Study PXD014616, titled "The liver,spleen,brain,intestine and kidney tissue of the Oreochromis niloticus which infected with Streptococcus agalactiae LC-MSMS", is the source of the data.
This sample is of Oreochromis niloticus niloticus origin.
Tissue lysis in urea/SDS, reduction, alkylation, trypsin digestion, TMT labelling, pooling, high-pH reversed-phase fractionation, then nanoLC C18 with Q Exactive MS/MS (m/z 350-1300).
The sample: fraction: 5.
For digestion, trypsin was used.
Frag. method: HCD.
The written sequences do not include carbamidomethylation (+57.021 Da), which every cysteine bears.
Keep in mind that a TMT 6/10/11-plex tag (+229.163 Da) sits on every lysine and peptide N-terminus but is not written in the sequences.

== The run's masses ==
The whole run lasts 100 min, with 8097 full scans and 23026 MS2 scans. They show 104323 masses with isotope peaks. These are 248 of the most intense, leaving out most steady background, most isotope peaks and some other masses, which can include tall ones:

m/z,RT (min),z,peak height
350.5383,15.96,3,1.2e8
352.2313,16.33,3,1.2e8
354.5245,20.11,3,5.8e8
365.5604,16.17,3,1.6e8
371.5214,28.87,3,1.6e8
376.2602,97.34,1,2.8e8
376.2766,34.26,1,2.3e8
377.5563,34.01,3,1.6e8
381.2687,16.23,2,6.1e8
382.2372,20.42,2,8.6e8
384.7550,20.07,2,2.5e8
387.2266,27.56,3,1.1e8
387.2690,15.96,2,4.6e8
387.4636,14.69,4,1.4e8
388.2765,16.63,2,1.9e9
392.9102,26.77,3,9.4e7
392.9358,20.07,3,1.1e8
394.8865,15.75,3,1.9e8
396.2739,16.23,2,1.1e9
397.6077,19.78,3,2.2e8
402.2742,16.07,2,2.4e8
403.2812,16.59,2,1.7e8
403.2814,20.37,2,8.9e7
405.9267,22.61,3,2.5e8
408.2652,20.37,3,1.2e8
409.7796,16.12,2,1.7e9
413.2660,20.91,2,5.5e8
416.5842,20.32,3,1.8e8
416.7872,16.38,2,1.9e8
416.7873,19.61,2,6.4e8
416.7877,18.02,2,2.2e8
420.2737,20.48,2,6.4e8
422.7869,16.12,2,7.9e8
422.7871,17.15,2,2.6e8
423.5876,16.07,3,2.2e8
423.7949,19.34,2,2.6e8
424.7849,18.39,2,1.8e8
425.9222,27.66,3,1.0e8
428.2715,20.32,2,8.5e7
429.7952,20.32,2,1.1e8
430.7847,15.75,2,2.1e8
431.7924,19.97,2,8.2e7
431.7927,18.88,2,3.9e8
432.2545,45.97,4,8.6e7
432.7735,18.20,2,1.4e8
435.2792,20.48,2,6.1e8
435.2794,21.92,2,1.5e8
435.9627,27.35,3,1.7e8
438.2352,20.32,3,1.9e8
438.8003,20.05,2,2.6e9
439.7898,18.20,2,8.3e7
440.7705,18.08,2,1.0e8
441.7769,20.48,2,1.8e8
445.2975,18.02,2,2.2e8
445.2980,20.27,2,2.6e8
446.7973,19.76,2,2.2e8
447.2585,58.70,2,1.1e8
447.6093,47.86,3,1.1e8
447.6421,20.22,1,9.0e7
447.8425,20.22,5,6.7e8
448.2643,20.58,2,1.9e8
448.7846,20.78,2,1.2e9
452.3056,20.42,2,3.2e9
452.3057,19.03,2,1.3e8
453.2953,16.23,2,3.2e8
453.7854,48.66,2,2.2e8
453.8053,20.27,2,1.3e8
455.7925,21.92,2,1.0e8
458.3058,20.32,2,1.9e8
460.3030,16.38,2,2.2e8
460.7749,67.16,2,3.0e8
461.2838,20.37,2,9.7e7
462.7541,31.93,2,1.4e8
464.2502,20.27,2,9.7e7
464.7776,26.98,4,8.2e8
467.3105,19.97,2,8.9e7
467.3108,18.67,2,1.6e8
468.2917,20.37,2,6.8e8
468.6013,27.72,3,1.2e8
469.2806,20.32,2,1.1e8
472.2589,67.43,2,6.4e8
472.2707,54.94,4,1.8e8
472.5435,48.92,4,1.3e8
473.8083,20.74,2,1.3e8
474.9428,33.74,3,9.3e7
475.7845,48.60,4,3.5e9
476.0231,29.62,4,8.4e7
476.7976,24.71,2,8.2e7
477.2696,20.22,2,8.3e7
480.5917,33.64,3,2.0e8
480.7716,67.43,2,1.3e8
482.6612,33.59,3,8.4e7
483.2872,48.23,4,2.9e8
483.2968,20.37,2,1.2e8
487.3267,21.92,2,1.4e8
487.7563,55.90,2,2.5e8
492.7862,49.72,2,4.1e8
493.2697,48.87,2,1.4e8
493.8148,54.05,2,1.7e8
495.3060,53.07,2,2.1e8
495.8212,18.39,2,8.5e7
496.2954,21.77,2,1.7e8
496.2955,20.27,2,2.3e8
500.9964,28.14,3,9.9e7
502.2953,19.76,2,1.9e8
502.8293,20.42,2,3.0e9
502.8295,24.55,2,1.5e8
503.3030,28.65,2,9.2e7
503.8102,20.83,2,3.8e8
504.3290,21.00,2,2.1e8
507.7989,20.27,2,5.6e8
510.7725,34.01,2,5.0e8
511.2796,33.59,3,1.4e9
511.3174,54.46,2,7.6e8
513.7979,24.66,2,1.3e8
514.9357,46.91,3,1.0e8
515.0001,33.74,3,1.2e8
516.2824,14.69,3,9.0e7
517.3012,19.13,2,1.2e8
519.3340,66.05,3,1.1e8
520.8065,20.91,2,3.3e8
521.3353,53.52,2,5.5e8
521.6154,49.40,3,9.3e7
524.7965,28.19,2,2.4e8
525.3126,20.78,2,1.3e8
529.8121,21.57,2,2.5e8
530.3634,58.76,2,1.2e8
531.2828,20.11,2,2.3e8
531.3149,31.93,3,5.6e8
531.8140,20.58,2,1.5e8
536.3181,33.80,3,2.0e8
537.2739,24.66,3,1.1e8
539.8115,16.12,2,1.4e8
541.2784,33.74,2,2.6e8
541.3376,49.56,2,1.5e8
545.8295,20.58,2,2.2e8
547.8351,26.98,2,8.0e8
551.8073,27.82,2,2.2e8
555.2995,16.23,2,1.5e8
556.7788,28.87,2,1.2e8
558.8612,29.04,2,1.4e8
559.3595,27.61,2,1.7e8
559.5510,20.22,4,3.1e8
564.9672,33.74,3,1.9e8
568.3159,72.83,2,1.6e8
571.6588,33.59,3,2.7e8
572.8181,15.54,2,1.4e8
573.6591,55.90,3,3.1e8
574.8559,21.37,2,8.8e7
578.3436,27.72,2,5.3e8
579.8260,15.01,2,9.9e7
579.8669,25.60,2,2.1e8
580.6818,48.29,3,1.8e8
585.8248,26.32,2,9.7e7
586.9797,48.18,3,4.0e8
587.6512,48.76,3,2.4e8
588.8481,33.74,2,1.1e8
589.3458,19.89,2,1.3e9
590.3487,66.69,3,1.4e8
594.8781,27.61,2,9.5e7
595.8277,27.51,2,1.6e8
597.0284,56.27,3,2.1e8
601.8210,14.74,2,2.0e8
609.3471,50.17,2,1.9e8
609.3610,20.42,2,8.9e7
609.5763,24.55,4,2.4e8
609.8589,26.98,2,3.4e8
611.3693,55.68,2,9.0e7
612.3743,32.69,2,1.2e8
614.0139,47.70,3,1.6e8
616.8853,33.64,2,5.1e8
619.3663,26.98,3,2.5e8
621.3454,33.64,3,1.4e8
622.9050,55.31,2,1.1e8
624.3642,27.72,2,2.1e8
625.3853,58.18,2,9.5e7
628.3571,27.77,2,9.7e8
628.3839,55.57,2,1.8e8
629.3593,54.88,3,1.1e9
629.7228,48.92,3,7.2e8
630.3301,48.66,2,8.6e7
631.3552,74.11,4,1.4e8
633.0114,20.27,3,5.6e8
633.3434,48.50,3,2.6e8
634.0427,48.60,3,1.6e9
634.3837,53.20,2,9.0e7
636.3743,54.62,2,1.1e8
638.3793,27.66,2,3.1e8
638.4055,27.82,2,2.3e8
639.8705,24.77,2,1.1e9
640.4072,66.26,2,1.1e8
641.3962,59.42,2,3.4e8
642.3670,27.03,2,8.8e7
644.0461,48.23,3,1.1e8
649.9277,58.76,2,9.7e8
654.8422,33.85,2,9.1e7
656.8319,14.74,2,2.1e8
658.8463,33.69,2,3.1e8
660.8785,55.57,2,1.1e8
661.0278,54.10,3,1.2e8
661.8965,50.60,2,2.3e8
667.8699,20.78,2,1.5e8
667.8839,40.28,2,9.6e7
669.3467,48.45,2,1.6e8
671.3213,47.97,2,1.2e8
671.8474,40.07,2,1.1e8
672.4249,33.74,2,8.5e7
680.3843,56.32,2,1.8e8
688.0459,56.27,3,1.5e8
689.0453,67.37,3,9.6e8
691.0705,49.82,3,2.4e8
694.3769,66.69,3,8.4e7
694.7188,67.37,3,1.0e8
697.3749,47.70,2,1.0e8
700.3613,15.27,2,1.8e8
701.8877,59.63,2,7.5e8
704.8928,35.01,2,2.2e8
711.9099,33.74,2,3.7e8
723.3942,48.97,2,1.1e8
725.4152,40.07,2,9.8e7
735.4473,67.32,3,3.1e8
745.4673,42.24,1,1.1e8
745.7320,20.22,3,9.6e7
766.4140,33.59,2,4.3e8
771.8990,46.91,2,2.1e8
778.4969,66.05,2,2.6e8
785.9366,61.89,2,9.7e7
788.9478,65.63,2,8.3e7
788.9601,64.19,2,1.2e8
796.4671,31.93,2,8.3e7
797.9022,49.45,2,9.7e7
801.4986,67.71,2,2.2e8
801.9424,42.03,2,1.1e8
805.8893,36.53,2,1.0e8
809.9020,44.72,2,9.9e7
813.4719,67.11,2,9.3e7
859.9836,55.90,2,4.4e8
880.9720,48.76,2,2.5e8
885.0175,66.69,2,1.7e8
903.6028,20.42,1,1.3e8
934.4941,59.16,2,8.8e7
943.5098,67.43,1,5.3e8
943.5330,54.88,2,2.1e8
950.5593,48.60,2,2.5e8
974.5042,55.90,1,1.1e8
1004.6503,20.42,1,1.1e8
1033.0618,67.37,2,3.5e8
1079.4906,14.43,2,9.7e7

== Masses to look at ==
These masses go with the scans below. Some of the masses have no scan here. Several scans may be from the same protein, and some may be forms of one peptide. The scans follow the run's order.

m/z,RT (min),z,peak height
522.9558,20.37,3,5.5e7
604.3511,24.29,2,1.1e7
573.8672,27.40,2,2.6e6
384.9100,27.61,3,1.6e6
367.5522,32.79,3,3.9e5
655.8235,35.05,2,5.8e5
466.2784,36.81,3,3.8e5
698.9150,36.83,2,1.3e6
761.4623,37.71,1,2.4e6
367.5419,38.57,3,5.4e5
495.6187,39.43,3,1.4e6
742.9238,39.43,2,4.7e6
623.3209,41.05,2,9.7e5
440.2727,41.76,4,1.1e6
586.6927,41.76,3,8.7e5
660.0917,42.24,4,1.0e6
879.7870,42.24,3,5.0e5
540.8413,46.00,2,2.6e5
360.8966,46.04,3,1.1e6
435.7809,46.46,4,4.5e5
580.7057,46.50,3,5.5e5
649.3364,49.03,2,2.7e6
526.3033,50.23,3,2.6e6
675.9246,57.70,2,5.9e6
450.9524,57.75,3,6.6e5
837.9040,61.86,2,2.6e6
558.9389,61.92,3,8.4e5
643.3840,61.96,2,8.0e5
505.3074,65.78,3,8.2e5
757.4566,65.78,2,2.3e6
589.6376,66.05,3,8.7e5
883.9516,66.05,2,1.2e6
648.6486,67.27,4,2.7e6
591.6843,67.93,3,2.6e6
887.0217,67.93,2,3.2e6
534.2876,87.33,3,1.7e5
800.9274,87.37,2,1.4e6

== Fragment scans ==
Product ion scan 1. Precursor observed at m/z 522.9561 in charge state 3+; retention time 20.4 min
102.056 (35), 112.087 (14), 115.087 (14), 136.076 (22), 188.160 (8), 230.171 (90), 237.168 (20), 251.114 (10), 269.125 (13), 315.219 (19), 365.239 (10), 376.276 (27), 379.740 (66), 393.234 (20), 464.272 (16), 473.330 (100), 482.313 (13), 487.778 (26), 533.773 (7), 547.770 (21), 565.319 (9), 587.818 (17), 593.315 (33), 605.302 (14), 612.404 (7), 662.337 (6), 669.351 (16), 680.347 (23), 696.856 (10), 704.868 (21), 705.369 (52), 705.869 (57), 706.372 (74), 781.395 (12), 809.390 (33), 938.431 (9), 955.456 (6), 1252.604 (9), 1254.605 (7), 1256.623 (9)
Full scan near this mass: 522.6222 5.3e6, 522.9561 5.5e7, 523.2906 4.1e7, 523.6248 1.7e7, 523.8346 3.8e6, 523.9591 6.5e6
Proposed sequence: YAESEERPK
Confidence in the match: firm, 99%
Peak assignments: [(102.056, "imm E"), (112.087, "imm R-NH3"), (136.076, "imm Y"), (230.171, "whole tag"), (237.168, "y2 2+"), (315.219, "y3 2+"), (365.239, "a1"), (376.276, "y1"), (379.740, "y4 2+"), (393.234, "b1"), (464.272, "b2"), (473.330, "y2"), (487.778, "y6 2+"), (547.770, "b7 2+"), (565.319, "a3"), (587.818, "y8 2+"), (593.315, "b3"), (612.404, "y3-NH3"), (662.337, "b4-H2O"), (680.347, "b4"), (781.395, "a5"), (809.390, "b5"), (938.431, "b6")]

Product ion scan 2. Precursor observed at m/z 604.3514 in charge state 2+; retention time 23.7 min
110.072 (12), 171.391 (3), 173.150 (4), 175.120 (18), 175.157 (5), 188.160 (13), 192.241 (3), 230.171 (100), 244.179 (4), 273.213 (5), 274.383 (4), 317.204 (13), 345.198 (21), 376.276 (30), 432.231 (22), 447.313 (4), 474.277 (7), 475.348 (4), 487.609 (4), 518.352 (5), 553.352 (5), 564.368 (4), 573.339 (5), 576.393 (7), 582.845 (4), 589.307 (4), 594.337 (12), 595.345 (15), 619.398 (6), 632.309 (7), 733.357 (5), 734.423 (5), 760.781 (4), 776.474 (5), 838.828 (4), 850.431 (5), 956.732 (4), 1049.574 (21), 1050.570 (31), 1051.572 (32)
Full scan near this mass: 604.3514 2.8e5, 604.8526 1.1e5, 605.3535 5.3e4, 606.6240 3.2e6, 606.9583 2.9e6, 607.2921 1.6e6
Proposed sequence: SDAETVK
Confidence in the match: good, 95%
Peak assignments: [(230.171, "whole tag"), (317.204, "b1"), (376.276, "y1"), (432.231, "b2"), (475.348, "y2"), (576.393, "y3"), (595.345, "parent-H2O 2+"), (632.309, "b4"), (733.357, "b5"), (776.474, "y5")]

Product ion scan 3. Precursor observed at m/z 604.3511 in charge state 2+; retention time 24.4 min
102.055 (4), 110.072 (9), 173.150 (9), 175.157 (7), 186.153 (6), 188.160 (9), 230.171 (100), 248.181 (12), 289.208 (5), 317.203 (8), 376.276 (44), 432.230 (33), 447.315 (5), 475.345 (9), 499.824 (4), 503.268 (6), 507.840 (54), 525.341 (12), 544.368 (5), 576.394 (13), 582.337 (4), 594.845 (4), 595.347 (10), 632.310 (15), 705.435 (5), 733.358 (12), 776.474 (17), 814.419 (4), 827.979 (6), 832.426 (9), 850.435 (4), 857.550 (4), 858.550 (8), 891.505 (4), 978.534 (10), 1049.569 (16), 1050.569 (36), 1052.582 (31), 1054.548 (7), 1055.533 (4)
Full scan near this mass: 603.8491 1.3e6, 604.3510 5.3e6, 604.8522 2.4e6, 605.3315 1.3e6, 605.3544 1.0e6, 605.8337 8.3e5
The same precursor as scan 2. The peaks in common include that scan's b1, b2, b4, b5, y1, y2, y3 and y5.
Proposed sequence: SDAETVK
Confidence in the match: firm, 99%
Peak assignments: [(102.055, "imm E"), (230.171, "whole tag"), (289.208, "a1"), (317.203, "b1"), (376.276, "y1"), (432.230, "b2"), (475.345, "y2"), (503.268, "b3"), (576.394, "y3"), (595.347, "parent-H2O 2+"), (632.310, "b4"), (705.435, "y4"), (733.358, "b5"), (776.474, "y5"), (814.419, "b6-H2O"), (832.426, "b6"), (891.505, "y6")]

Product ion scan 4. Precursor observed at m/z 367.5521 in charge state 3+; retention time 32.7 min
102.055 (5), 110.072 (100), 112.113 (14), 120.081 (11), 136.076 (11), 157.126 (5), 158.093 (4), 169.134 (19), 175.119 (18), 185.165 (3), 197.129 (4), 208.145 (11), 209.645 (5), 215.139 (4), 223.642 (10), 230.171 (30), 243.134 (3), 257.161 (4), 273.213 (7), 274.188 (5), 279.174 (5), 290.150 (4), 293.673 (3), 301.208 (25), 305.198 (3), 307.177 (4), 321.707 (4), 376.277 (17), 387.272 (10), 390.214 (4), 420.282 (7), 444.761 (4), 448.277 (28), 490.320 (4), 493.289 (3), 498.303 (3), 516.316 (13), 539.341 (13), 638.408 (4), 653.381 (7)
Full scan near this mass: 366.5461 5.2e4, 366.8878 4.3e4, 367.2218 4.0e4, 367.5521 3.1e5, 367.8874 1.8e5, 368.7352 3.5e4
Proposed sequence: AFHELVR
Confidence in the match: good, 95%
Peak assignments: [(102.055, "imm E"), (110.072, "imm H"), (120.081, "imm F"), (158.093, "y1-NH3"), (175.119, "y1"), (215.139, "internal-EL-CO"), (230.171, "whole tag"), (243.134, "internal-EL"), (257.161, "y2-NH3"), (273.213, "a1"), (274.188, "y2"), (301.208, "b1"), (387.272, "y3"), (420.282, "a2"), (448.277, "b2"), (498.303, "y4-H2O"), (516.316, "y4"), (653.381, "y5")]

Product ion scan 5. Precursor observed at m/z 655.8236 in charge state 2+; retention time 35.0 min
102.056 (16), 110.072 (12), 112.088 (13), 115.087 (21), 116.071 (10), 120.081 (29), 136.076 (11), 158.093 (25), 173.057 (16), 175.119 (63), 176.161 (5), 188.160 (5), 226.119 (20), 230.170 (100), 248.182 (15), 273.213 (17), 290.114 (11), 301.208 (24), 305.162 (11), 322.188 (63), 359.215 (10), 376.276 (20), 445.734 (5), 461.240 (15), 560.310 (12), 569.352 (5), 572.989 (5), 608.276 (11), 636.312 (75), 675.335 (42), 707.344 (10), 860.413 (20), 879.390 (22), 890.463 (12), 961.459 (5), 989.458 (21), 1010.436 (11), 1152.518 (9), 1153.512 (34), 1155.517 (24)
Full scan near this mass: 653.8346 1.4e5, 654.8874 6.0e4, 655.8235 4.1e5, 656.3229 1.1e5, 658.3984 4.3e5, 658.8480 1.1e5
Proposed sequence: ACVDGQEFR
Confidence in the match: firm, 99%
Peak assignments: [(102.056, "imm E"), (112.088, "imm R-NH3"), (120.081, "imm F"), (158.093, "y1-NH3"), (173.057, "internal-DG"), (175.119, "y1"), (230.170, "whole tag"), (273.213, "a1"), (301.208, "b1"), (305.162, "y2-NH3"), (322.188, "y2"), (461.240, "b2"), (560.310, "b3"), (636.312, "y5"), (675.335, "b4"), (860.413, "b6"), (961.459, "a7"), (989.458, "b7"), (1010.436, "y8")]

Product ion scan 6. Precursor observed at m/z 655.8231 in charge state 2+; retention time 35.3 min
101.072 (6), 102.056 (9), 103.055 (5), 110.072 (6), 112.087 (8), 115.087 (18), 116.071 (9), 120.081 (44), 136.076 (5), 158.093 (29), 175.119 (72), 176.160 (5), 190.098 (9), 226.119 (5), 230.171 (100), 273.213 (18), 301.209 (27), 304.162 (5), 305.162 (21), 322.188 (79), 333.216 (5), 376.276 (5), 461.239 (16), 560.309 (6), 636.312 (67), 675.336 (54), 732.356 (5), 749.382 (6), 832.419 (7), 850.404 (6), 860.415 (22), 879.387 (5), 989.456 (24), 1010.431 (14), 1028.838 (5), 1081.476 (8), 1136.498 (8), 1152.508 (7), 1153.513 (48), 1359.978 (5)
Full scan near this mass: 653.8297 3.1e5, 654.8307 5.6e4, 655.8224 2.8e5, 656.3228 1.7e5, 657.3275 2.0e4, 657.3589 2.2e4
The same precursor as scan 5 and at about the same time. The peaks in common include scan 5's b3, b4, b6, b7, y1, y2, y5 and y8.
Proposed sequence: ACVDGQEFR
Confidence in the match: firm, 99%
Peak assignments: [(101.072, "imm Q"), (102.056, "imm E"), (112.087, "imm R-NH3"), (120.081, "imm F"), (158.093, "y1-NH3"), (175.119, "y1"), (230.171, "whole tag"), (273.213, "a1"), (301.209, "b1"), (305.162, "y2-NH3"), (322.188, "y2"), (461.239, "b2"), (560.309, "b3"), (636.312, "y5"), (675.336, "b4"), (732.356, "b5"), (832.419, "a6"), (850.404, "y7"), (860.415, "b6"), (989.456, "b7"), (1010.431, "y8")]

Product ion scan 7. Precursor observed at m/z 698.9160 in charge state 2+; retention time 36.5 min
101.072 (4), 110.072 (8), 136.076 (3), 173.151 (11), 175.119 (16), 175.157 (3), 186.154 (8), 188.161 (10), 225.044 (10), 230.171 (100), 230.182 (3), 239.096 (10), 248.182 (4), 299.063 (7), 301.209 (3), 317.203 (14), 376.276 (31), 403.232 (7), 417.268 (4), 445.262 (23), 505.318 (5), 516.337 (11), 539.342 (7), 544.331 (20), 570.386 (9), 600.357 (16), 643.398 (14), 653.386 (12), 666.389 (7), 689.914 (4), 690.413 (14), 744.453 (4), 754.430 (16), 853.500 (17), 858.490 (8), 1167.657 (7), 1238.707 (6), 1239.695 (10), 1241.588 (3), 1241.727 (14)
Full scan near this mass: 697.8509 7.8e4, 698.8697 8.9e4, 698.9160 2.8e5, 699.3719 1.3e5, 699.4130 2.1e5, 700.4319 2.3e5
Proposed sequence: SQVVTNYK
Confidence in the match: firm, 99%
Peak assignments: [(101.072, "imm Q"), (136.076, "imm Y"), (230.171, "whole tag"), (317.203, "b1"), (376.276, "y1"), (417.268, "a2"), (445.262, "b2"), (516.337, "a3"), (539.342, "y2"), (544.331, "b3"), (643.398, "b4"), (653.386, "y3"), (689.914, "parent-H2O 2+"), (744.453, "b5"), (754.430, "y4"), (853.500, "y5"), (858.490, "b6")]

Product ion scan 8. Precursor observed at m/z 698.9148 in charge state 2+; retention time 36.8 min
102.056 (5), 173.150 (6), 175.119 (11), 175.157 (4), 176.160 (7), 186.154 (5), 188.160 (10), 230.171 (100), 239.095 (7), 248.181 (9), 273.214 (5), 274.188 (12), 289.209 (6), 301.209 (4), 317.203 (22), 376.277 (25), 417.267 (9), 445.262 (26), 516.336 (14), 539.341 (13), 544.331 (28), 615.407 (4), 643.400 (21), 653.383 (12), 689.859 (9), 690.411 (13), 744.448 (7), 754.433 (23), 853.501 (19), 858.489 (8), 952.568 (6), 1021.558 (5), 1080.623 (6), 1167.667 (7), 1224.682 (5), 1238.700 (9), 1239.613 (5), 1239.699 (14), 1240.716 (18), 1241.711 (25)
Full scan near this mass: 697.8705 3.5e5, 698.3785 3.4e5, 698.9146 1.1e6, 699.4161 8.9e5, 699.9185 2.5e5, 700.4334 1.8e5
Same precursor as scan 7 and at about the same time. Shared peaks include that scan's b4, b5, b6, y1, y2, y3, y4 and y5.
Proposed sequence: SQVVTNYK
Confidence in the match: firm, 99%
Peak assignments: [(230.171, "whole tag"), (289.209, "a1"), (317.203, "b1"), (376.277, "y1"), (417.267, "a2"), (445.262, "b2"), (516.336, "a3"), (539.341, "y2"), (544.331, "b3"), (615.407, "a4"), (643.400, "b4"), (653.383, "y3"), (744.448, "b5"), (754.433, "y4"), (853.501, "y5"), (858.489, "b6"), (952.568, "y6"), (1021.558, "b7"), (1080.623, "y7")]

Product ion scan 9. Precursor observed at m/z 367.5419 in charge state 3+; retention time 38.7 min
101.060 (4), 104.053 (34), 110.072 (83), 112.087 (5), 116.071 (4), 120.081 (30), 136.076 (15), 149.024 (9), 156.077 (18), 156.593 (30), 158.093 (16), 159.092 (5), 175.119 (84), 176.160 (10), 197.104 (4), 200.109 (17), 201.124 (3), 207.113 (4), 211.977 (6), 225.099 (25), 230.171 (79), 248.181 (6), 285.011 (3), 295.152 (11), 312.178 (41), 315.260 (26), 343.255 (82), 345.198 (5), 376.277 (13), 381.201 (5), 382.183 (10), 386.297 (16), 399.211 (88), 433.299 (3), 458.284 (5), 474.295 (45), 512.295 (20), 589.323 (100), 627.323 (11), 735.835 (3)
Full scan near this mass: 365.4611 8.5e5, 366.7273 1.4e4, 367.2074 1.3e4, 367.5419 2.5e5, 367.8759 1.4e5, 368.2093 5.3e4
Proposed sequence: LMDLSHR
Confidence in the match: firm, 99%
Peak assignments: [(104.053, "imm M"), (110.072, "imm H"), (112.087, "imm R-NH3"), (156.593, "y2 2+"), (158.093, "y1-NH3"), (175.119, "y1"), (197.104, "internal-SH-CO"), (200.109, "y3 2+"), (201.124, "internal-LS"), (225.099, "internal-SH"), (230.171, "whole tag"), (295.152, "y2-NH3"), (312.178, "y2"), (315.260, "a1"), (343.255, "b1"), (381.201, "y3-H2O"), (382.183, "y3-NH3"), (399.211, "y3"), (474.295, "b2"), (512.295, "y4"), (589.323, "b3"), (627.323, "y5")]

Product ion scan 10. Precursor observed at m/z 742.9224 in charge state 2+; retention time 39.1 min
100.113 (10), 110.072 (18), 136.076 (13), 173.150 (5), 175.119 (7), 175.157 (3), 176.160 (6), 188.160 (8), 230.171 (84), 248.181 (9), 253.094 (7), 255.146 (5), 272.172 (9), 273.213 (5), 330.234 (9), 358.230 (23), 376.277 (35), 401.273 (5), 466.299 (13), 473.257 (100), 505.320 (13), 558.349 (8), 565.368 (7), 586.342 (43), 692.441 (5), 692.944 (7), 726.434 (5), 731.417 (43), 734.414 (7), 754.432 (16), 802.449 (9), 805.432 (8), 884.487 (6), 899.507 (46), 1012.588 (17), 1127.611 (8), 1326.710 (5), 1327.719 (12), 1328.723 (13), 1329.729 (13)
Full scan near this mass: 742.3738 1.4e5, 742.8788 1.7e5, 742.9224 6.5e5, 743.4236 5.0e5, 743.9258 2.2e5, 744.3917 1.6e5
Proposed sequence: QDLPAPEEK
Confidence in the match: firm, 99%
Peak assignments: [(230.171, "whole tag"), (330.234, "a1"), (358.230, "b1"), (376.277, "y1"), (473.257, "b2"), (505.320, "y2"), (558.349, "a3"), (586.342, "b3"), (726.434, "a5"), (731.417, "y4"), (734.414, "parent-NH3 2+"), (754.432, "b5"), (802.449, "y5"), (899.507, "y6"), (1012.588, "y7"), (1127.611, "y8")]

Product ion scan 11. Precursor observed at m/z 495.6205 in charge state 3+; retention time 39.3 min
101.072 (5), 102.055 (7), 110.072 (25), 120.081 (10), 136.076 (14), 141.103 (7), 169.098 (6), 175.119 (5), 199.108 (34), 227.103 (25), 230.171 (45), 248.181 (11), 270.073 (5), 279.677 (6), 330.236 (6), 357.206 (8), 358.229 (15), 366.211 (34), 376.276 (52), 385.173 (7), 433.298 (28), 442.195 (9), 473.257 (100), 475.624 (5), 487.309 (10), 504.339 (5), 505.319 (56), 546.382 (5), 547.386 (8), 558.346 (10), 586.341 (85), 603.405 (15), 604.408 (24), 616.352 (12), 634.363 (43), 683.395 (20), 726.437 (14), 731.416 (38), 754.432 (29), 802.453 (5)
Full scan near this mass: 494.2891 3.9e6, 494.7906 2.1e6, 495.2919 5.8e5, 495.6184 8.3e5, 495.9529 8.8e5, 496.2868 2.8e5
The same neutral mass as scan 10, at another charge and at about the same time. The peaks in common include that scan's b1, b2, b3, b5, y1, y2, y4 and y5.
Proposed sequence: QDLPAPEEK
Confidence in the match: good, 90%
Peak assignments: [(101.072, "imm Q"), (102.055, "imm E"), (141.103, "internal-PA-CO"), (169.098, "internal-PA"), (199.108, "internal-PE-CO"), (227.103, "internal-PE"), (230.171, "whole tag"), (330.236, "a1"), (357.206, "y4-H2O 2+"), (358.229, "b1"), (366.211, "y4 2+"), (376.276, "y1"), (473.257, "b2"), (487.309, "y2-H2O"), (505.319, "y2"), (558.346, "a3"), (586.341, "b3"), (616.352, "y3-H2O"), (634.363, "y3"), (683.395, "b4"), (726.437, "a5"), (731.416, "y4"), (754.432, "b5"), (802.453, "y5")]

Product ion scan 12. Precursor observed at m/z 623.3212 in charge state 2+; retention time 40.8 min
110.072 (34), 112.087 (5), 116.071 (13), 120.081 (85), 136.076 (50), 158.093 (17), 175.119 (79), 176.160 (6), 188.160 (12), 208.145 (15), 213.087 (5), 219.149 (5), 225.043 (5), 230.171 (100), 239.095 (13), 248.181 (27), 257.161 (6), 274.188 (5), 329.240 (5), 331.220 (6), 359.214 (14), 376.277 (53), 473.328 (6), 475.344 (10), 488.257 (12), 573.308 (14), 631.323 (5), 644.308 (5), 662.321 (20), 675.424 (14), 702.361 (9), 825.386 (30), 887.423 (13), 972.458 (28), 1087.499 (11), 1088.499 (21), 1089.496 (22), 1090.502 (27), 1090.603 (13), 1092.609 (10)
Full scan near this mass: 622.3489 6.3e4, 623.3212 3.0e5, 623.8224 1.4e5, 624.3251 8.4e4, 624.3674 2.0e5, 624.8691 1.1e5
Proposed sequence: EESSYFVR
Confidence in the match: firm, 99%
Peak assignments: [(112.087, "imm R-NH3"), (120.081, "imm F"), (136.076, "imm Y"), (158.093, "y1-NH3"), (175.119, "y1"), (230.171, "whole tag"), (257.161, "y2-NH3"), (274.188, "y2"), (331.220, "a1"), (359.214, "b1"), (488.257, "b2"), (644.308, "b4-H2O"), (662.321, "b4"), (825.386, "b5"), (887.423, "y7"), (972.458, "b6")]

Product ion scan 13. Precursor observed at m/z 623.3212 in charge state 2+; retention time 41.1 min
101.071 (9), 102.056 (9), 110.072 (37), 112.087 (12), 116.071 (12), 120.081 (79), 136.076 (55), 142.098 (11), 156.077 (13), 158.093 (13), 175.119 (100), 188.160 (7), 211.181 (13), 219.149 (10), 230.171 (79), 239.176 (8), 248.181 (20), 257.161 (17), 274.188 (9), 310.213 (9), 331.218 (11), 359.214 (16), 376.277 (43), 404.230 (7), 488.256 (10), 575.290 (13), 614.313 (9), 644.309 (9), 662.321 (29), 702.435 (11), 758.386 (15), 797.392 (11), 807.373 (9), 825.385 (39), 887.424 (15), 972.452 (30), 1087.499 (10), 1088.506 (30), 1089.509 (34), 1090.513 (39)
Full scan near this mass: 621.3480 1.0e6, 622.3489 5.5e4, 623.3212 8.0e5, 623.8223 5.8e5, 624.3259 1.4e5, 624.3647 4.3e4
Same precursor as scan 12 and at about the same time. The peaks in common include that scan's b1, b2, b4, b5, b6, y1, y2 and y7.
Proposed sequence: EESSYFVR
Confidence in the match: firm, 99%
Peak assignments: [(102.056, "imm E"), (112.087, "imm R-NH3"), (120.081, "imm F"), (136.076, "imm Y"), (158.093, "y1-NH3"), (175.119, "y1"), (230.171, "whole tag"), (257.161, "y2-NH3"), (274.188, "y2"), (331.218, "a1"), (359.214, "b1"), (404.230, "y3-NH3"), (488.256, "b2"), (575.290, "b3"), (614.313, "parent-H2O 2+"), (644.309, "b4-H2O"), (662.321, "b4"), (758.386, "y6"), (797.392, "a5"), (807.373, "b5-H2O"), (825.385, "b5"), (887.424, "y7"), (972.452, "b6")]

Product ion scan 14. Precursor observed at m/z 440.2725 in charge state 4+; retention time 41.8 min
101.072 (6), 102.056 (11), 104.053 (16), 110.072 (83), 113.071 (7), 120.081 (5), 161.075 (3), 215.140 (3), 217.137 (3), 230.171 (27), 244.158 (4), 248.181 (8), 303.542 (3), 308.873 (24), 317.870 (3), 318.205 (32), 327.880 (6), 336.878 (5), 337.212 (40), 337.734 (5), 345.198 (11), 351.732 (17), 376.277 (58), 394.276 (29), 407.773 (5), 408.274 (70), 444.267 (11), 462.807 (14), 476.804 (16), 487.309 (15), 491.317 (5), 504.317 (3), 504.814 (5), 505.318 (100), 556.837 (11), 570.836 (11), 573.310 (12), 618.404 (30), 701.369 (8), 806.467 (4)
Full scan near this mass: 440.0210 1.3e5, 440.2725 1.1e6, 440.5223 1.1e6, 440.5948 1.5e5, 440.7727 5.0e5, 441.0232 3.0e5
Proposed sequence: DKLHGMLEK
Confidence in the match: good, 90%
Peak assignments: [(102.056, "imm E"), (104.053, "imm M"), (110.072, "imm H"), (230.171, "whole tag"), (244.158, "y2-H2O 2+"), (318.205, "b4 3+"), (337.212, "b5 3+"), (345.198, "b1"), (351.732, "b2 2+"), (376.277, "y1"), (408.274, "b3 2+"), (476.804, "b4 2+"), (487.309, "y2-H2O"), (505.318, "y2"), (570.836, "b6 2+"), (618.404, "y3"), (806.467, "y5")]

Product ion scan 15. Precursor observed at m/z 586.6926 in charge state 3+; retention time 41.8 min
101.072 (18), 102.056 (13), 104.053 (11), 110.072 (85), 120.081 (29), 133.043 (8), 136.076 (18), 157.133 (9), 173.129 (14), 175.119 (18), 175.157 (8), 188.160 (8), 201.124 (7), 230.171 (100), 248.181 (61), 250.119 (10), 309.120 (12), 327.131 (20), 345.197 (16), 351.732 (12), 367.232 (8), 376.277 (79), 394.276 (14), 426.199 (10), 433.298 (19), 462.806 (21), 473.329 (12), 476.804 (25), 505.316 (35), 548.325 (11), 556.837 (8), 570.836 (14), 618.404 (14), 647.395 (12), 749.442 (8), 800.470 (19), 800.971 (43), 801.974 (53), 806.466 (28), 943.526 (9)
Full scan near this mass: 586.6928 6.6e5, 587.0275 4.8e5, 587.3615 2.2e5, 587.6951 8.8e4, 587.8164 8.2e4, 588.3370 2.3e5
The same neutral mass as scan 14, at another charge and at about the same time. Recurring here: that scan's b1, b2 2+, b4 2+, b6 2+, y1, y2, y3 and y5.
Proposed sequence: DKLHGMLEK
Confidence in the match: firm, 99%
Peak assignments: [(102.056, "imm E"), (104.053, "imm M"), (110.072, "imm H"), (230.171, "whole tag"), (345.197, "b1"), (351.732, "b2 2+"), (376.277, "y1"), (476.804, "b4 2+"), (505.316, "y2"), (570.836, "b6 2+"), (618.404, "y3"), (749.442, "y4"), (806.466, "y5"), (943.526, "y6")]

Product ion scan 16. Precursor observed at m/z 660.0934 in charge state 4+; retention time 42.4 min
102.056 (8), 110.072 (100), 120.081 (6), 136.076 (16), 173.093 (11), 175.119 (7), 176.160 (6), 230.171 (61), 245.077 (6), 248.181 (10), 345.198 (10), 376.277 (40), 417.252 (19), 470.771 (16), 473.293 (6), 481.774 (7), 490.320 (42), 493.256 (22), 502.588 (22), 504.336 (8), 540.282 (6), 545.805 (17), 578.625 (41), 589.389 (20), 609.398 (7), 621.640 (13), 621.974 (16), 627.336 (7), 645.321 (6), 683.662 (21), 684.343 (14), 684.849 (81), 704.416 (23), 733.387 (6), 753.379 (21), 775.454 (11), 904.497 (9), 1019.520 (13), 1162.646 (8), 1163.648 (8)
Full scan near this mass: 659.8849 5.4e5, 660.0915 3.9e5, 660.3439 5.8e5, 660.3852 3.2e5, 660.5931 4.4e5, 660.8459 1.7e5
Proposed sequence: MKDEQYDHLDEADVNK
Confidence in the match: firm, 99%
Peak assignments: [(102.056, "imm E"), (110.072, "imm H"), (136.076, "imm Y"), (230.171, "whole tag"), (245.077, "internal-DE"), (376.277, "y1"), (417.252, "b3 2+"), (473.293, "y2-NH3"), (481.774, "b4 2+"), (490.320, "y2"), (502.588, "b8 3+"), (540.282, "b9 3+"), (545.805, "b5 2+"), (578.625, "b10 3+"), (589.389, "y3"), (621.640, "b11 3+"), (621.974, "b11 3+ M+1"), (627.336, "b6 2+"), (645.321, "b12 3+"), (683.662, "b13 3+"), (684.343, "y10-NH3 2+"), (684.849, "b7 2+"), (704.416, "y4"), (753.379, "b8 2+"), (775.454, "y5"), (904.497, "y6"), (1019.520, "y7")]

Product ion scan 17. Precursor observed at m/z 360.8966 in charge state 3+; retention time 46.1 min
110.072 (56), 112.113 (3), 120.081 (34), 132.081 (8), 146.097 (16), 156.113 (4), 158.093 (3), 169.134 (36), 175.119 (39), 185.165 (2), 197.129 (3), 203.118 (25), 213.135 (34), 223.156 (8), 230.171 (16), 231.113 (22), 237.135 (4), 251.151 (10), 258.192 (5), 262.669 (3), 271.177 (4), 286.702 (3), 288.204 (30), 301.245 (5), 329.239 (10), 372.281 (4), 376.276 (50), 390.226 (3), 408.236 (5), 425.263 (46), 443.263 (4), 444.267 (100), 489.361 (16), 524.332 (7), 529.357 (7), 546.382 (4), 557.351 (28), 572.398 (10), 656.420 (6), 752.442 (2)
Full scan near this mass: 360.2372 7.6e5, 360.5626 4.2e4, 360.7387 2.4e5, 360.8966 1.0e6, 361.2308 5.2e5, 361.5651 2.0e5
Proposed sequence: VDLVHLR
Confidence in the match: firm, 99%
Peak assignments: [(110.072, "imm H"), (158.093, "y1-NH3"), (175.119, "y1"), (213.135, "y3 2+"), (223.156, "internal-HL-CO"), (230.171, "whole tag"), (237.135, "internal-VH"), (251.151, "internal-HL"), (262.669, "y4 2+"), (271.177, "y2-NH3"), (288.204, "y2"), (301.245, "a1"), (329.239, "b1"), (408.236, "y3-NH3"), (425.263, "y3"), (444.267, "b2"), (524.332, "y4"), (529.357, "a3"), (557.351, "b3"), (656.420, "b4"), (752.442, "y6")]

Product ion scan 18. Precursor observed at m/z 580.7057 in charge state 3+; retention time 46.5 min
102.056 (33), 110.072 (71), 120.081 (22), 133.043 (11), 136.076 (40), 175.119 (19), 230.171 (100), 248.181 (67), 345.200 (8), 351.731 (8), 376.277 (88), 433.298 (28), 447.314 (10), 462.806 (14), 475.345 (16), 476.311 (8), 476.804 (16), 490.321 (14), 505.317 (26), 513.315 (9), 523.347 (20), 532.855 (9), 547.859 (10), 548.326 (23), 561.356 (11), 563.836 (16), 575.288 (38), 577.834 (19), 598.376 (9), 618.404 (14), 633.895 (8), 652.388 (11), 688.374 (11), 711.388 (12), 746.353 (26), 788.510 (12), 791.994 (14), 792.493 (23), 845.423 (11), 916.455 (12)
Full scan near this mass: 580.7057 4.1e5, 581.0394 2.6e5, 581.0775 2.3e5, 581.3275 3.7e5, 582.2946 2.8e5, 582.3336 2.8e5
Proposed sequence: DKLHGILEK
Confidence in the match: good, 90%
Peak assignments: [(102.056, "imm E"), (110.072, "imm H"), (230.171, "whole tag"), (345.200, "b1"), (351.731, "b2 2+"), (376.277, "y1"), (476.804, "b4 2+"), (505.317, "y2"), (618.404, "y3"), (788.510, "y5")]

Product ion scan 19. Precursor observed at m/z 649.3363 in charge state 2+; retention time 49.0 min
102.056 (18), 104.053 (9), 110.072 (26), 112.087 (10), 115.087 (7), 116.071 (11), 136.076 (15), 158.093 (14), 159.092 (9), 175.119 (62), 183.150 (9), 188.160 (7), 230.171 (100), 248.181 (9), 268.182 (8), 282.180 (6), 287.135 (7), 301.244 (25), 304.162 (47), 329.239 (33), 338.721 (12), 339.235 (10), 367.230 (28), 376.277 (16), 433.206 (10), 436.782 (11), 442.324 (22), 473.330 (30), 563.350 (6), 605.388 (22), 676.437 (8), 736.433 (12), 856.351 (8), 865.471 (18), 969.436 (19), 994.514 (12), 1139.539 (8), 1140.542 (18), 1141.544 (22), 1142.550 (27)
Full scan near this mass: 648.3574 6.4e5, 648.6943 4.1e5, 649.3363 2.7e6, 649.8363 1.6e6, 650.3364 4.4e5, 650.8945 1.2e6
Proposed sequence: VLYMEEER
Confidence in the match: firm, 99%
Peak assignments: [(102.056, "imm E"), (104.053, "imm M"), (112.087, "imm R-NH3"), (136.076, "imm Y"), (158.093, "y1-NH3"), (175.119, "y1"), (230.171, "whole tag"), (287.135, "y2-NH3"), (301.244, "a1"), (304.162, "y2"), (329.239, "b1"), (433.206, "y3"), (442.324, "b2"), (605.388, "b3"), (736.433, "b4"), (856.351, "y6"), (865.471, "b5"), (969.436, "y7"), (994.514, "b6")]

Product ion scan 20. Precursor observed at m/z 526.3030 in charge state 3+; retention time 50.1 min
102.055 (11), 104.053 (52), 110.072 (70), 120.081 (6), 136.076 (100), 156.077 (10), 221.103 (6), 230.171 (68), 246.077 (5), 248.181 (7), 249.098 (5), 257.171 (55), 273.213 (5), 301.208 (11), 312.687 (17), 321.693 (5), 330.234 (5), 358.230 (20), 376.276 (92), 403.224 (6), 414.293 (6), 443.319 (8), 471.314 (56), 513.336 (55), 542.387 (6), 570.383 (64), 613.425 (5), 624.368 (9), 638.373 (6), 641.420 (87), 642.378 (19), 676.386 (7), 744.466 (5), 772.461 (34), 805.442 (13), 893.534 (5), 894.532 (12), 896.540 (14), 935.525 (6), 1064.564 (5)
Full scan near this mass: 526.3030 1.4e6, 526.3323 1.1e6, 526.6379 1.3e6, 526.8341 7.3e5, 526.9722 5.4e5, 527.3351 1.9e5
Proposed sequence: no confident match

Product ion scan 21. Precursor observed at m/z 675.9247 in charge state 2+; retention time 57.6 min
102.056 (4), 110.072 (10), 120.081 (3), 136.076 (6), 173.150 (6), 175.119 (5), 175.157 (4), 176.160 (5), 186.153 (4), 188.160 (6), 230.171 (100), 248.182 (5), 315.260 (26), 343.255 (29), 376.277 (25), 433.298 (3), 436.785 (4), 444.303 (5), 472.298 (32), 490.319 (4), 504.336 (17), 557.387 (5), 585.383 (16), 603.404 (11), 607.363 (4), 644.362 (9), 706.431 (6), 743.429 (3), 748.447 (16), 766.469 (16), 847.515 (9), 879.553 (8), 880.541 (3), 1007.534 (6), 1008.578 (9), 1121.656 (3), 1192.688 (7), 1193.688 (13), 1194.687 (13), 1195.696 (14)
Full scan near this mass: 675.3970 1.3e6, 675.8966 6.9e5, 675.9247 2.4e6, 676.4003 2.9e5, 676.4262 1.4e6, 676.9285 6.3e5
Proposed sequence: IEIYVQK
Confidence in the match: firm, 99%
Peak assignments: [(102.056, "imm E"), (136.076, "imm Y"), (230.171, "whole tag"), (315.260, "a1"), (343.255, "b1"), (376.277, "y1"), (444.303, "a2"), (472.298, "b2"), (504.336, "y2"), (557.387, "a3"), (585.383, "b3"), (603.404, "y3"), (748.447, "b4"), (766.469, "y4"), (847.515, "b5"), (879.553, "y5")]

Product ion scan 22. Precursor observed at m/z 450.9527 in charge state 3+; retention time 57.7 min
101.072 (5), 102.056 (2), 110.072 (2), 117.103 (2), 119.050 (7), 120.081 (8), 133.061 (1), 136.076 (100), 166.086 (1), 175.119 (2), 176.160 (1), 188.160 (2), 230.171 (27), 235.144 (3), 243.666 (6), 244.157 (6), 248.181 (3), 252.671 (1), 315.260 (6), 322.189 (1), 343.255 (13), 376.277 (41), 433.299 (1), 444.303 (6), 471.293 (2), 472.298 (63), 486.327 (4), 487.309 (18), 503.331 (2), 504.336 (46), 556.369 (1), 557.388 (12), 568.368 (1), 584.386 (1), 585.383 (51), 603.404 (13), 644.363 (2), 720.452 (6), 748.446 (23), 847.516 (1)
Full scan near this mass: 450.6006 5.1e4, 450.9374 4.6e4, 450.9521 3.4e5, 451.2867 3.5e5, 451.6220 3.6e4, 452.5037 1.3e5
Same neutral mass as scan 21, at another charge and at about the same time. The peaks in common include scan 21's b1, b2, b3, b4, b5, y1, y2 and y3.
Proposed sequence: IEIYVQK
Confidence in the match: firm, 99%
Peak assignments: [(101.072, "imm Q"), (102.056, "imm E"), (136.076, "imm Y"), (230.171, "whole tag"), (244.157, "y2-NH3 2+"), (252.671, "y2 2+"), (315.260, "a1"), (343.255, "b1"), (376.277, "y1"), (444.303, "a2"), (472.298, "b2"), (486.327, "y2-H2O"), (487.309, "y2-NH3"), (504.336, "y2"), (557.388, "a3"), (585.383, "b3"), (603.404, "y3"), (720.452, "a4"), (748.446, "b4"), (847.516, "b5")]

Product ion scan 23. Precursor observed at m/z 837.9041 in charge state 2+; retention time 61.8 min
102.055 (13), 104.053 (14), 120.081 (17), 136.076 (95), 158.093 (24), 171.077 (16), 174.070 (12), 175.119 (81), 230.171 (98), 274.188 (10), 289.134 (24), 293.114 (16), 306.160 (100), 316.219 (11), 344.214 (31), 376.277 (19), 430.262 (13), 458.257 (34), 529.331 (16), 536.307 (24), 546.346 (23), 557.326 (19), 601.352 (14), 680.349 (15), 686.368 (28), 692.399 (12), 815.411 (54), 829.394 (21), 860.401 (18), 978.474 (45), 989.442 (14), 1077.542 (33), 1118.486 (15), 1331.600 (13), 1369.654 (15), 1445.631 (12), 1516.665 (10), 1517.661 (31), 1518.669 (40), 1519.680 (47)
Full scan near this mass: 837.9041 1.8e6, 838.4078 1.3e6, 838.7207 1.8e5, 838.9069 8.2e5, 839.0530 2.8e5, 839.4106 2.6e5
Proposed sequence: NNVEEYVYEMR
Confidence in the match: firm, 99%
Peak assignments: [(102.055, "imm E"), (104.053, "imm M"), (136.076, "imm Y"), (158.093, "y1-NH3"), (175.119, "y1"), (230.171, "whole tag"), (289.134, "y2-NH3"), (293.114, "internal-EY"), (306.160, "y2"), (316.219, "a1"), (344.214, "b1"), (430.262, "a2"), (458.257, "b2"), (529.331, "a3"), (557.326, "b3"), (686.368, "b4"), (815.411, "b5"), (829.394, "parent-NH3 2+"), (860.401, "y6"), (978.474, "b6"), (989.442, "y7"), (1077.542, "b7"), (1118.486, "y8"), (1331.600, "y10"), (1369.654, "b9")]

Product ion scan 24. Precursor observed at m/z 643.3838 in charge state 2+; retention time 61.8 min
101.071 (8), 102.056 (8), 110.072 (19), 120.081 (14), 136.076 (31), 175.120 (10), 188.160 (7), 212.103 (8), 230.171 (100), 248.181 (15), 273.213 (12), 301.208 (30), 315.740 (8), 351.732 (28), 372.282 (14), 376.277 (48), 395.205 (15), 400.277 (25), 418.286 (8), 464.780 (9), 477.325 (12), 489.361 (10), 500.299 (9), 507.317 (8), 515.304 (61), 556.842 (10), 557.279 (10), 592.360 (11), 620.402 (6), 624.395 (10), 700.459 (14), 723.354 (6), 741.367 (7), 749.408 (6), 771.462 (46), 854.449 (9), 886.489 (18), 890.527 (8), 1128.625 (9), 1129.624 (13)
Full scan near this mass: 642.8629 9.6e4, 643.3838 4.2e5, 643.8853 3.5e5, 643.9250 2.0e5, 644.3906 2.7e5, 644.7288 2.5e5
Proposed sequence: AVN(+0.98)FFTK
Confidence in the match: firm, 99%
Peak assignments: [(120.081, "imm F"), (230.171, "whole tag"), (273.213, "a1"), (301.208, "b1"), (372.282, "a2"), (376.277, "y1"), (400.277, "b2"), (477.325, "y2"), (515.304, "b3"), (624.395, "y3"), (771.462, "y4"), (886.489, "y5")]

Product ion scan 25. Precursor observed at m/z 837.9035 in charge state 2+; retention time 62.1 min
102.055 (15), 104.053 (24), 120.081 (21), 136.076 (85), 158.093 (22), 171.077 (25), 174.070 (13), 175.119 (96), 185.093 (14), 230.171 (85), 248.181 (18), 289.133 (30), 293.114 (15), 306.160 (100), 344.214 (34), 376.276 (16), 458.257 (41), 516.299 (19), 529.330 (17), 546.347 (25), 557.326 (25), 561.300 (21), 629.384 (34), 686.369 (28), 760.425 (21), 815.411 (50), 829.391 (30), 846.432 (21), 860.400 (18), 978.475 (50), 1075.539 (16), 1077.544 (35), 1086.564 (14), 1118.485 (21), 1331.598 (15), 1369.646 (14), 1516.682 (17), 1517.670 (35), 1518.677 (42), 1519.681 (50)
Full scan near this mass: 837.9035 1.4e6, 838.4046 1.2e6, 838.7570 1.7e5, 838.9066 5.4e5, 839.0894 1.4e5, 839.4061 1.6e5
Same precursor as scan 23 and at about the same time. The peaks in common include scan 23's b6, b7, b9, y1, y2, y6, y8 and y10.
Proposed sequence: NNVEEYVYEMR
Confidence in the match: firm, 99%
Peak assignments: [(102.055, "imm E"), (104.053, "imm M"), (136.076, "imm Y"), (158.093, "y1-NH3"), (175.119, "y1"), (230.171, "whole tag"), (289.133, "y2-NH3"), (293.114, "internal-EY"), (306.160, "y2"), (344.214, "b1"), (458.257, "b2"), (529.330, "a3"), (557.326, "b3"), (686.369, "b4"), (815.411, "b5"), (829.391, "parent-NH3 2+"), (860.400, "y6"), (978.475, "b6"), (1077.544, "b7"), (1118.485, "y8"), (1331.598, "y10"), (1369.646, "b9")]

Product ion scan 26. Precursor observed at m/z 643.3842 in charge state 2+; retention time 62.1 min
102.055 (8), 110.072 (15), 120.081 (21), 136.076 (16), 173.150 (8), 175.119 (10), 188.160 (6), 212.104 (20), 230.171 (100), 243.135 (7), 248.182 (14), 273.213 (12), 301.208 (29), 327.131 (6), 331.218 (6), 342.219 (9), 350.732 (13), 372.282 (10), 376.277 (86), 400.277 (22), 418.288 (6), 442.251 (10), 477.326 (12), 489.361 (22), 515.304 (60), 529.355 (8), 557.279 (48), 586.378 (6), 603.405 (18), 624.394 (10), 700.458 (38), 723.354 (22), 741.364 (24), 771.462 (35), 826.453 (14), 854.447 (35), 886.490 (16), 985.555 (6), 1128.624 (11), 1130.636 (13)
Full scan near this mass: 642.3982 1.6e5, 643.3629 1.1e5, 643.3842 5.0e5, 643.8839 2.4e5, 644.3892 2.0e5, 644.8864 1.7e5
Same precursor as scan 24 and at about the same time. Shared peaks include that scan's b1, b2, b3, y1, y2, y3, y4 and y5.
Proposed sequence: AVN(+0.98)FFTK
Confidence in the match: firm, 99%
Peak assignments: [(120.081, "imm F"), (230.171, "whole tag"), (273.213, "a1"), (301.208, "b1"), (372.282, "a2"), (376.277, "y1"), (400.277, "b2"), (477.326, "y2"), (515.304, "b3"), (624.394, "y3"), (771.462, "y4"), (886.490, "y5"), (985.555, "y6")]

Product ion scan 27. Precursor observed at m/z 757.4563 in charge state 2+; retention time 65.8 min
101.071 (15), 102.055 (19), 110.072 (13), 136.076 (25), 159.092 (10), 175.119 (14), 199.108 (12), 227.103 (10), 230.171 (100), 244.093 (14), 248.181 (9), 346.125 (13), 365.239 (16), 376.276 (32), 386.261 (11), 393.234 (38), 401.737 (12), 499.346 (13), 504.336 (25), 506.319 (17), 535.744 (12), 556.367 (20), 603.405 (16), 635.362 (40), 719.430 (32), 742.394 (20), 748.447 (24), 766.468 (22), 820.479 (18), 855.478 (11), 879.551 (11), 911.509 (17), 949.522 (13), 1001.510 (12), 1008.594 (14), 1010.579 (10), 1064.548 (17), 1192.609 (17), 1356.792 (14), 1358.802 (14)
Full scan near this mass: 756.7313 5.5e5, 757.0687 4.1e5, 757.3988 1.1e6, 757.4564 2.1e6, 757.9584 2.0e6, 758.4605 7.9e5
Against scan 22, this peptide measures about 163.06 Da heavier. The peaks in common include that scan's y1, y2 and y3. Shifted by that mass: scan 22's b1 to 506.319 (b2 here), b2 to 635.362 (b3 here), b3 to 748.447 (b4 here), b4 to 911.509 (b5 here), b5 to 1010.579 (b6 here).
Proposed sequence: YIEIYVQK
Confidence in the match: firm, 99%
Peak assignments: [(101.071, "imm Q"), (102.055, "imm E"), (136.076, "imm Y"), (230.171, "whole tag"), (365.239, "a1"), (376.276, "y1"), (393.234, "b1"), (504.336, "y2"), (506.319, "b2"), (603.405, "y3"), (635.362, "b3"), (748.447, "b4"), (766.468, "y4"), (879.551, "y5"), (911.509, "b5"), (1008.594, "y6"), (1010.579, "b6")]

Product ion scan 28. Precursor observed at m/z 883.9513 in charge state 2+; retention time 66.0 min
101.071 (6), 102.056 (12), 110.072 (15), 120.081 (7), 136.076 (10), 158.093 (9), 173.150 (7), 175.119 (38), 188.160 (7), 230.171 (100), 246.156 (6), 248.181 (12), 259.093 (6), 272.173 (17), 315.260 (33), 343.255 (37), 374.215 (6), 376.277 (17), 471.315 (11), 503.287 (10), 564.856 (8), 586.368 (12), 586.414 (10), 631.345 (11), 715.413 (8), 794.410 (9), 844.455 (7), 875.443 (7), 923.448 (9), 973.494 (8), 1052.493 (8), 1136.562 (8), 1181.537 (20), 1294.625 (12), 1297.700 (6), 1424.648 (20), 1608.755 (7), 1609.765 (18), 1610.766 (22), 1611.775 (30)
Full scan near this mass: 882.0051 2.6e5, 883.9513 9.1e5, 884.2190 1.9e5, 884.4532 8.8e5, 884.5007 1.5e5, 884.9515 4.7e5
Proposed sequence: ICQYEEELVQAR
Confidence in the match: firm, 99%
Peak assignments: [(101.071, "imm Q"), (102.056, "imm E"), (136.076, "imm Y"), (158.093, "y1-NH3"), (175.119, "y1"), (230.171, "whole tag"), (246.156, "y2"), (259.093, "internal-EE"), (315.260, "a1"), (343.255, "b1"), (374.215, "y3"), (503.287, "b2"), (586.368, "y5"), (631.345, "b3"), (715.413, "y6"), (794.410, "b4"), (844.455, "y7"), (875.443, "parent-NH3 2+"), (923.448, "b5"), (973.494, "y8"), (1052.493, "b6"), (1136.562, "y9"), (1181.537, "b7"), (1294.625, "b8"), (1424.648, "y11")]

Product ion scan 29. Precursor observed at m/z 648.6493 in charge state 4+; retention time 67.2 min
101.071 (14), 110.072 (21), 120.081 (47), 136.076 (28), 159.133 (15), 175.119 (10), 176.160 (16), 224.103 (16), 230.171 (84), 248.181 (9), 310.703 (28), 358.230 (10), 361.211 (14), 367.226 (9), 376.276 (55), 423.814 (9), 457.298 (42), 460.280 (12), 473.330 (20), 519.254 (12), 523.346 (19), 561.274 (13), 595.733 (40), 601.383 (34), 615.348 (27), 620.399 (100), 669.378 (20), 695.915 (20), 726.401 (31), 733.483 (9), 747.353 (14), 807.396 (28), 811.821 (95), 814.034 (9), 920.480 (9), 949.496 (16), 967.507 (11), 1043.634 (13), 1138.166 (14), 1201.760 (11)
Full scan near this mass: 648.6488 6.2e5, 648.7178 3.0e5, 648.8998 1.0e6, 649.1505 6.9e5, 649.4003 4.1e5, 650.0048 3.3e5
Proposed sequence: MVMTDLLKPEEIKK
Confidence in the match: good, 95%
Peak assignments: [(230.171, "whole tag"), (361.211, "b1"), (376.276, "y1"), (423.814, "y3 2+"), (460.280, "b2"), (595.733, "y9 3+"), (601.383, "y6 2+"), (695.915, "b8 2+"), (807.396, "b5"), (920.480, "b6"), (1201.760, "y6")]

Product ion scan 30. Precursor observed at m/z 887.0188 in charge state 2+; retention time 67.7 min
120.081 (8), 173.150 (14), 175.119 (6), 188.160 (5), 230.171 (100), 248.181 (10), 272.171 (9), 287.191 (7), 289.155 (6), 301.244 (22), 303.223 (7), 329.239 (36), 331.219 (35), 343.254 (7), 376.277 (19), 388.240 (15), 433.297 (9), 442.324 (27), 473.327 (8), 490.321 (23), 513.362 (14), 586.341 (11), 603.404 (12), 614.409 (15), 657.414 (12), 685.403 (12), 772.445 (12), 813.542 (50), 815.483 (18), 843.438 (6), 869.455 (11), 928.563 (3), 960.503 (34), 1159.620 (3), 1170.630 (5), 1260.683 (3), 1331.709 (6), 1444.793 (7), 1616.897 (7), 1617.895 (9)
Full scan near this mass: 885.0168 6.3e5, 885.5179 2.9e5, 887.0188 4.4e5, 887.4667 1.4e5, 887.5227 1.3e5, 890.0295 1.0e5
Proposed sequence: VLATACDPLLGGK
Confidence in the match: firm, 99%
Peak assignments: [(230.171, "whole tag"), (301.244, "a1"), (329.239, "b1"), (376.277, "y1"), (433.297, "y2"), (442.324, "b2"), (490.321, "y3"), (513.362, "b3"), (603.404, "y4"), (614.409, "b4"), (813.542, "y6"), (928.563, "y7"), (960.503, "b7"), (1170.630, "b9"), (1260.683, "y10"), (1331.709, "y11"), (1444.793, "y12")]

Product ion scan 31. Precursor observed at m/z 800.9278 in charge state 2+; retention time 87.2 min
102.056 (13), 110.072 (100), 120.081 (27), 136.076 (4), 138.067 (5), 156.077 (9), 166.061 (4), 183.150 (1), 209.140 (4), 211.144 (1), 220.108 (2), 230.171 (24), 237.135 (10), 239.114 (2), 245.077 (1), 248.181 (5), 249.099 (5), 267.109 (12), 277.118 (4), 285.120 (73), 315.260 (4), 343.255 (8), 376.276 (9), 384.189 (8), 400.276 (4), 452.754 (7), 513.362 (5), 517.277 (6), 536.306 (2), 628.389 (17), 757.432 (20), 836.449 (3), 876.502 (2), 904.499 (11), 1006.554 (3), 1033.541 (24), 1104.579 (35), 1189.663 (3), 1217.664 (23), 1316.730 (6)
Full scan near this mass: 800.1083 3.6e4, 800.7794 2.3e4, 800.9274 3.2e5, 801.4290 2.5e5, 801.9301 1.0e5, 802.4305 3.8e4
Proposed sequence: IGIDEFEALVHE
Confidence in the match: firm, 99%
Peak assignments: [(102.056, "imm E"), (110.072, "imm H"), (120.081, "imm F"), (209.140, "internal-VH-CO"), (230.171, "whole tag"), (237.135, "internal-VH"), (245.077, "internal-DE"), (267.109, "y2-H2O"), (277.118, "internal-EF"), (285.120, "y2"), (315.260, "a1"), (343.255, "b1"), (384.189, "y3"), (400.276, "b2"), (513.362, "b3"), (628.389, "b4"), (757.432, "b5"), (876.502, "a6"), (904.499, "b6"), (1033.541, "b7"), (1104.579, "b8"), (1189.663, "a9"), (1217.664, "b9"), (1316.730, "b10")]

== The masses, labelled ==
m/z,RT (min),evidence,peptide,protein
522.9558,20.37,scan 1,YAESEERPK,HSPA4
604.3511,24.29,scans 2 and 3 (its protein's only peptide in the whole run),SDAETVK,rhogd (rests on one peptide)
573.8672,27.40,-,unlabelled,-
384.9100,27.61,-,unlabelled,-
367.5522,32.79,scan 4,AFHELVR,MRAS
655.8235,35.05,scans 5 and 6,ACVDGQEFR,cltca
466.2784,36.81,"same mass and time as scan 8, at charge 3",SQVVTNYK,a variant or close relative of HSPA4
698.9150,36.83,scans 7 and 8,SQVVTNYK,a variant or close relative of HSPA4
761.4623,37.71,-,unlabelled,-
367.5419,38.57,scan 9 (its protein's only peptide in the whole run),LMDLSHR,NUP54 (rests on one peptide)
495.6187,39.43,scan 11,QDLPAPEEK,HSPA4
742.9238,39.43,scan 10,QDLPAPEEK,HSPA4
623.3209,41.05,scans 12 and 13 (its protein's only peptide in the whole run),EESSYFVR,PIGT (rests on one peptide)
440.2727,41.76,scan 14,DKLHGMLEK,HSPA4
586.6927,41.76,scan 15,DKLHGMLEK,HSPA4
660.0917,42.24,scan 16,MKDEQYDHLDEADVNK,HSPA4
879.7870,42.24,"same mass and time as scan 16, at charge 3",MKDEQYDHLDEADVNK,HSPA4
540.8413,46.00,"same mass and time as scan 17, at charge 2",VDLVHLR,MRAS
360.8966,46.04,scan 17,VDLVHLR,MRAS
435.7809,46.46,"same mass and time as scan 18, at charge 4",DKLHGILEK,a variant or close relative of HSPA4
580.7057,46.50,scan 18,DKLHGILEK,a variant or close relative of HSPA4
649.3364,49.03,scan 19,VLYMEEER,a variant or close relative of HSPA4
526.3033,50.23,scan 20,unlabelled,-
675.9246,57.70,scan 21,IEIYVQK,cltca
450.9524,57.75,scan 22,IEIYVQK,cltca
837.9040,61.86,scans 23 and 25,NNVEEYVYEMR,HSPA4
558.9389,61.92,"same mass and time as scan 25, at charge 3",NNVEEYVYEMR,HSPA4
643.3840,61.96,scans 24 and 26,AVN(+0.98)FFTK,cltca
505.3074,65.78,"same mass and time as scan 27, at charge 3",YIEIYVQK,cltca
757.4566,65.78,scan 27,YIEIYVQK,cltca
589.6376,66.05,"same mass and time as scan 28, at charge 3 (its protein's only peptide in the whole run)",ICQYEEELVQAR,EPS15 (rests on one peptide)
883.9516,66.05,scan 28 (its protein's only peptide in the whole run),ICQYEEELVQAR,EPS15 (rests on one peptide)
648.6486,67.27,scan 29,MVMTDLLKPEEIKK,PVALB
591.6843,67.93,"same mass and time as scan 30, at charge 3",VLATACDPLLGGK,HSPA4
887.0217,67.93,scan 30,VLATACDPLLGGK,HSPA4
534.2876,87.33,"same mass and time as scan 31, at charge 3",IGIDEFEALVHE,PVALB
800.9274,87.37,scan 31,IGIDEFEALVHE,PVALB

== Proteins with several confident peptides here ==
- Scans 1, 7, 8, 10, 11, 14, 15, 16, 18, 19, 23, 25 and 30: 9 peptides of Heat shock protein 4b (HSPA4, A0A669EYP9) or of its close relatives.
- Scans 4 and 17: 2 peptides of Muscle RAS oncogene homolog (MRAS, I3J9R0). These scans cover residues 128-134 and 167-173 of its 208 residues.
- Scans 5, 6, 21, 22, 24, 26 and 27: 4 peptides of Clathrin heavy chain (cltca, A0A669DRM3). These scans cover residues 800-807, 1260-1268 and 1436-1442 of its 1686 residues.
- Scans 29 and 31: 2 peptides of Parvalbumin (PVALB, A0A669B680). These scans cover residues 59-72 and 155-166 of its 166 residues.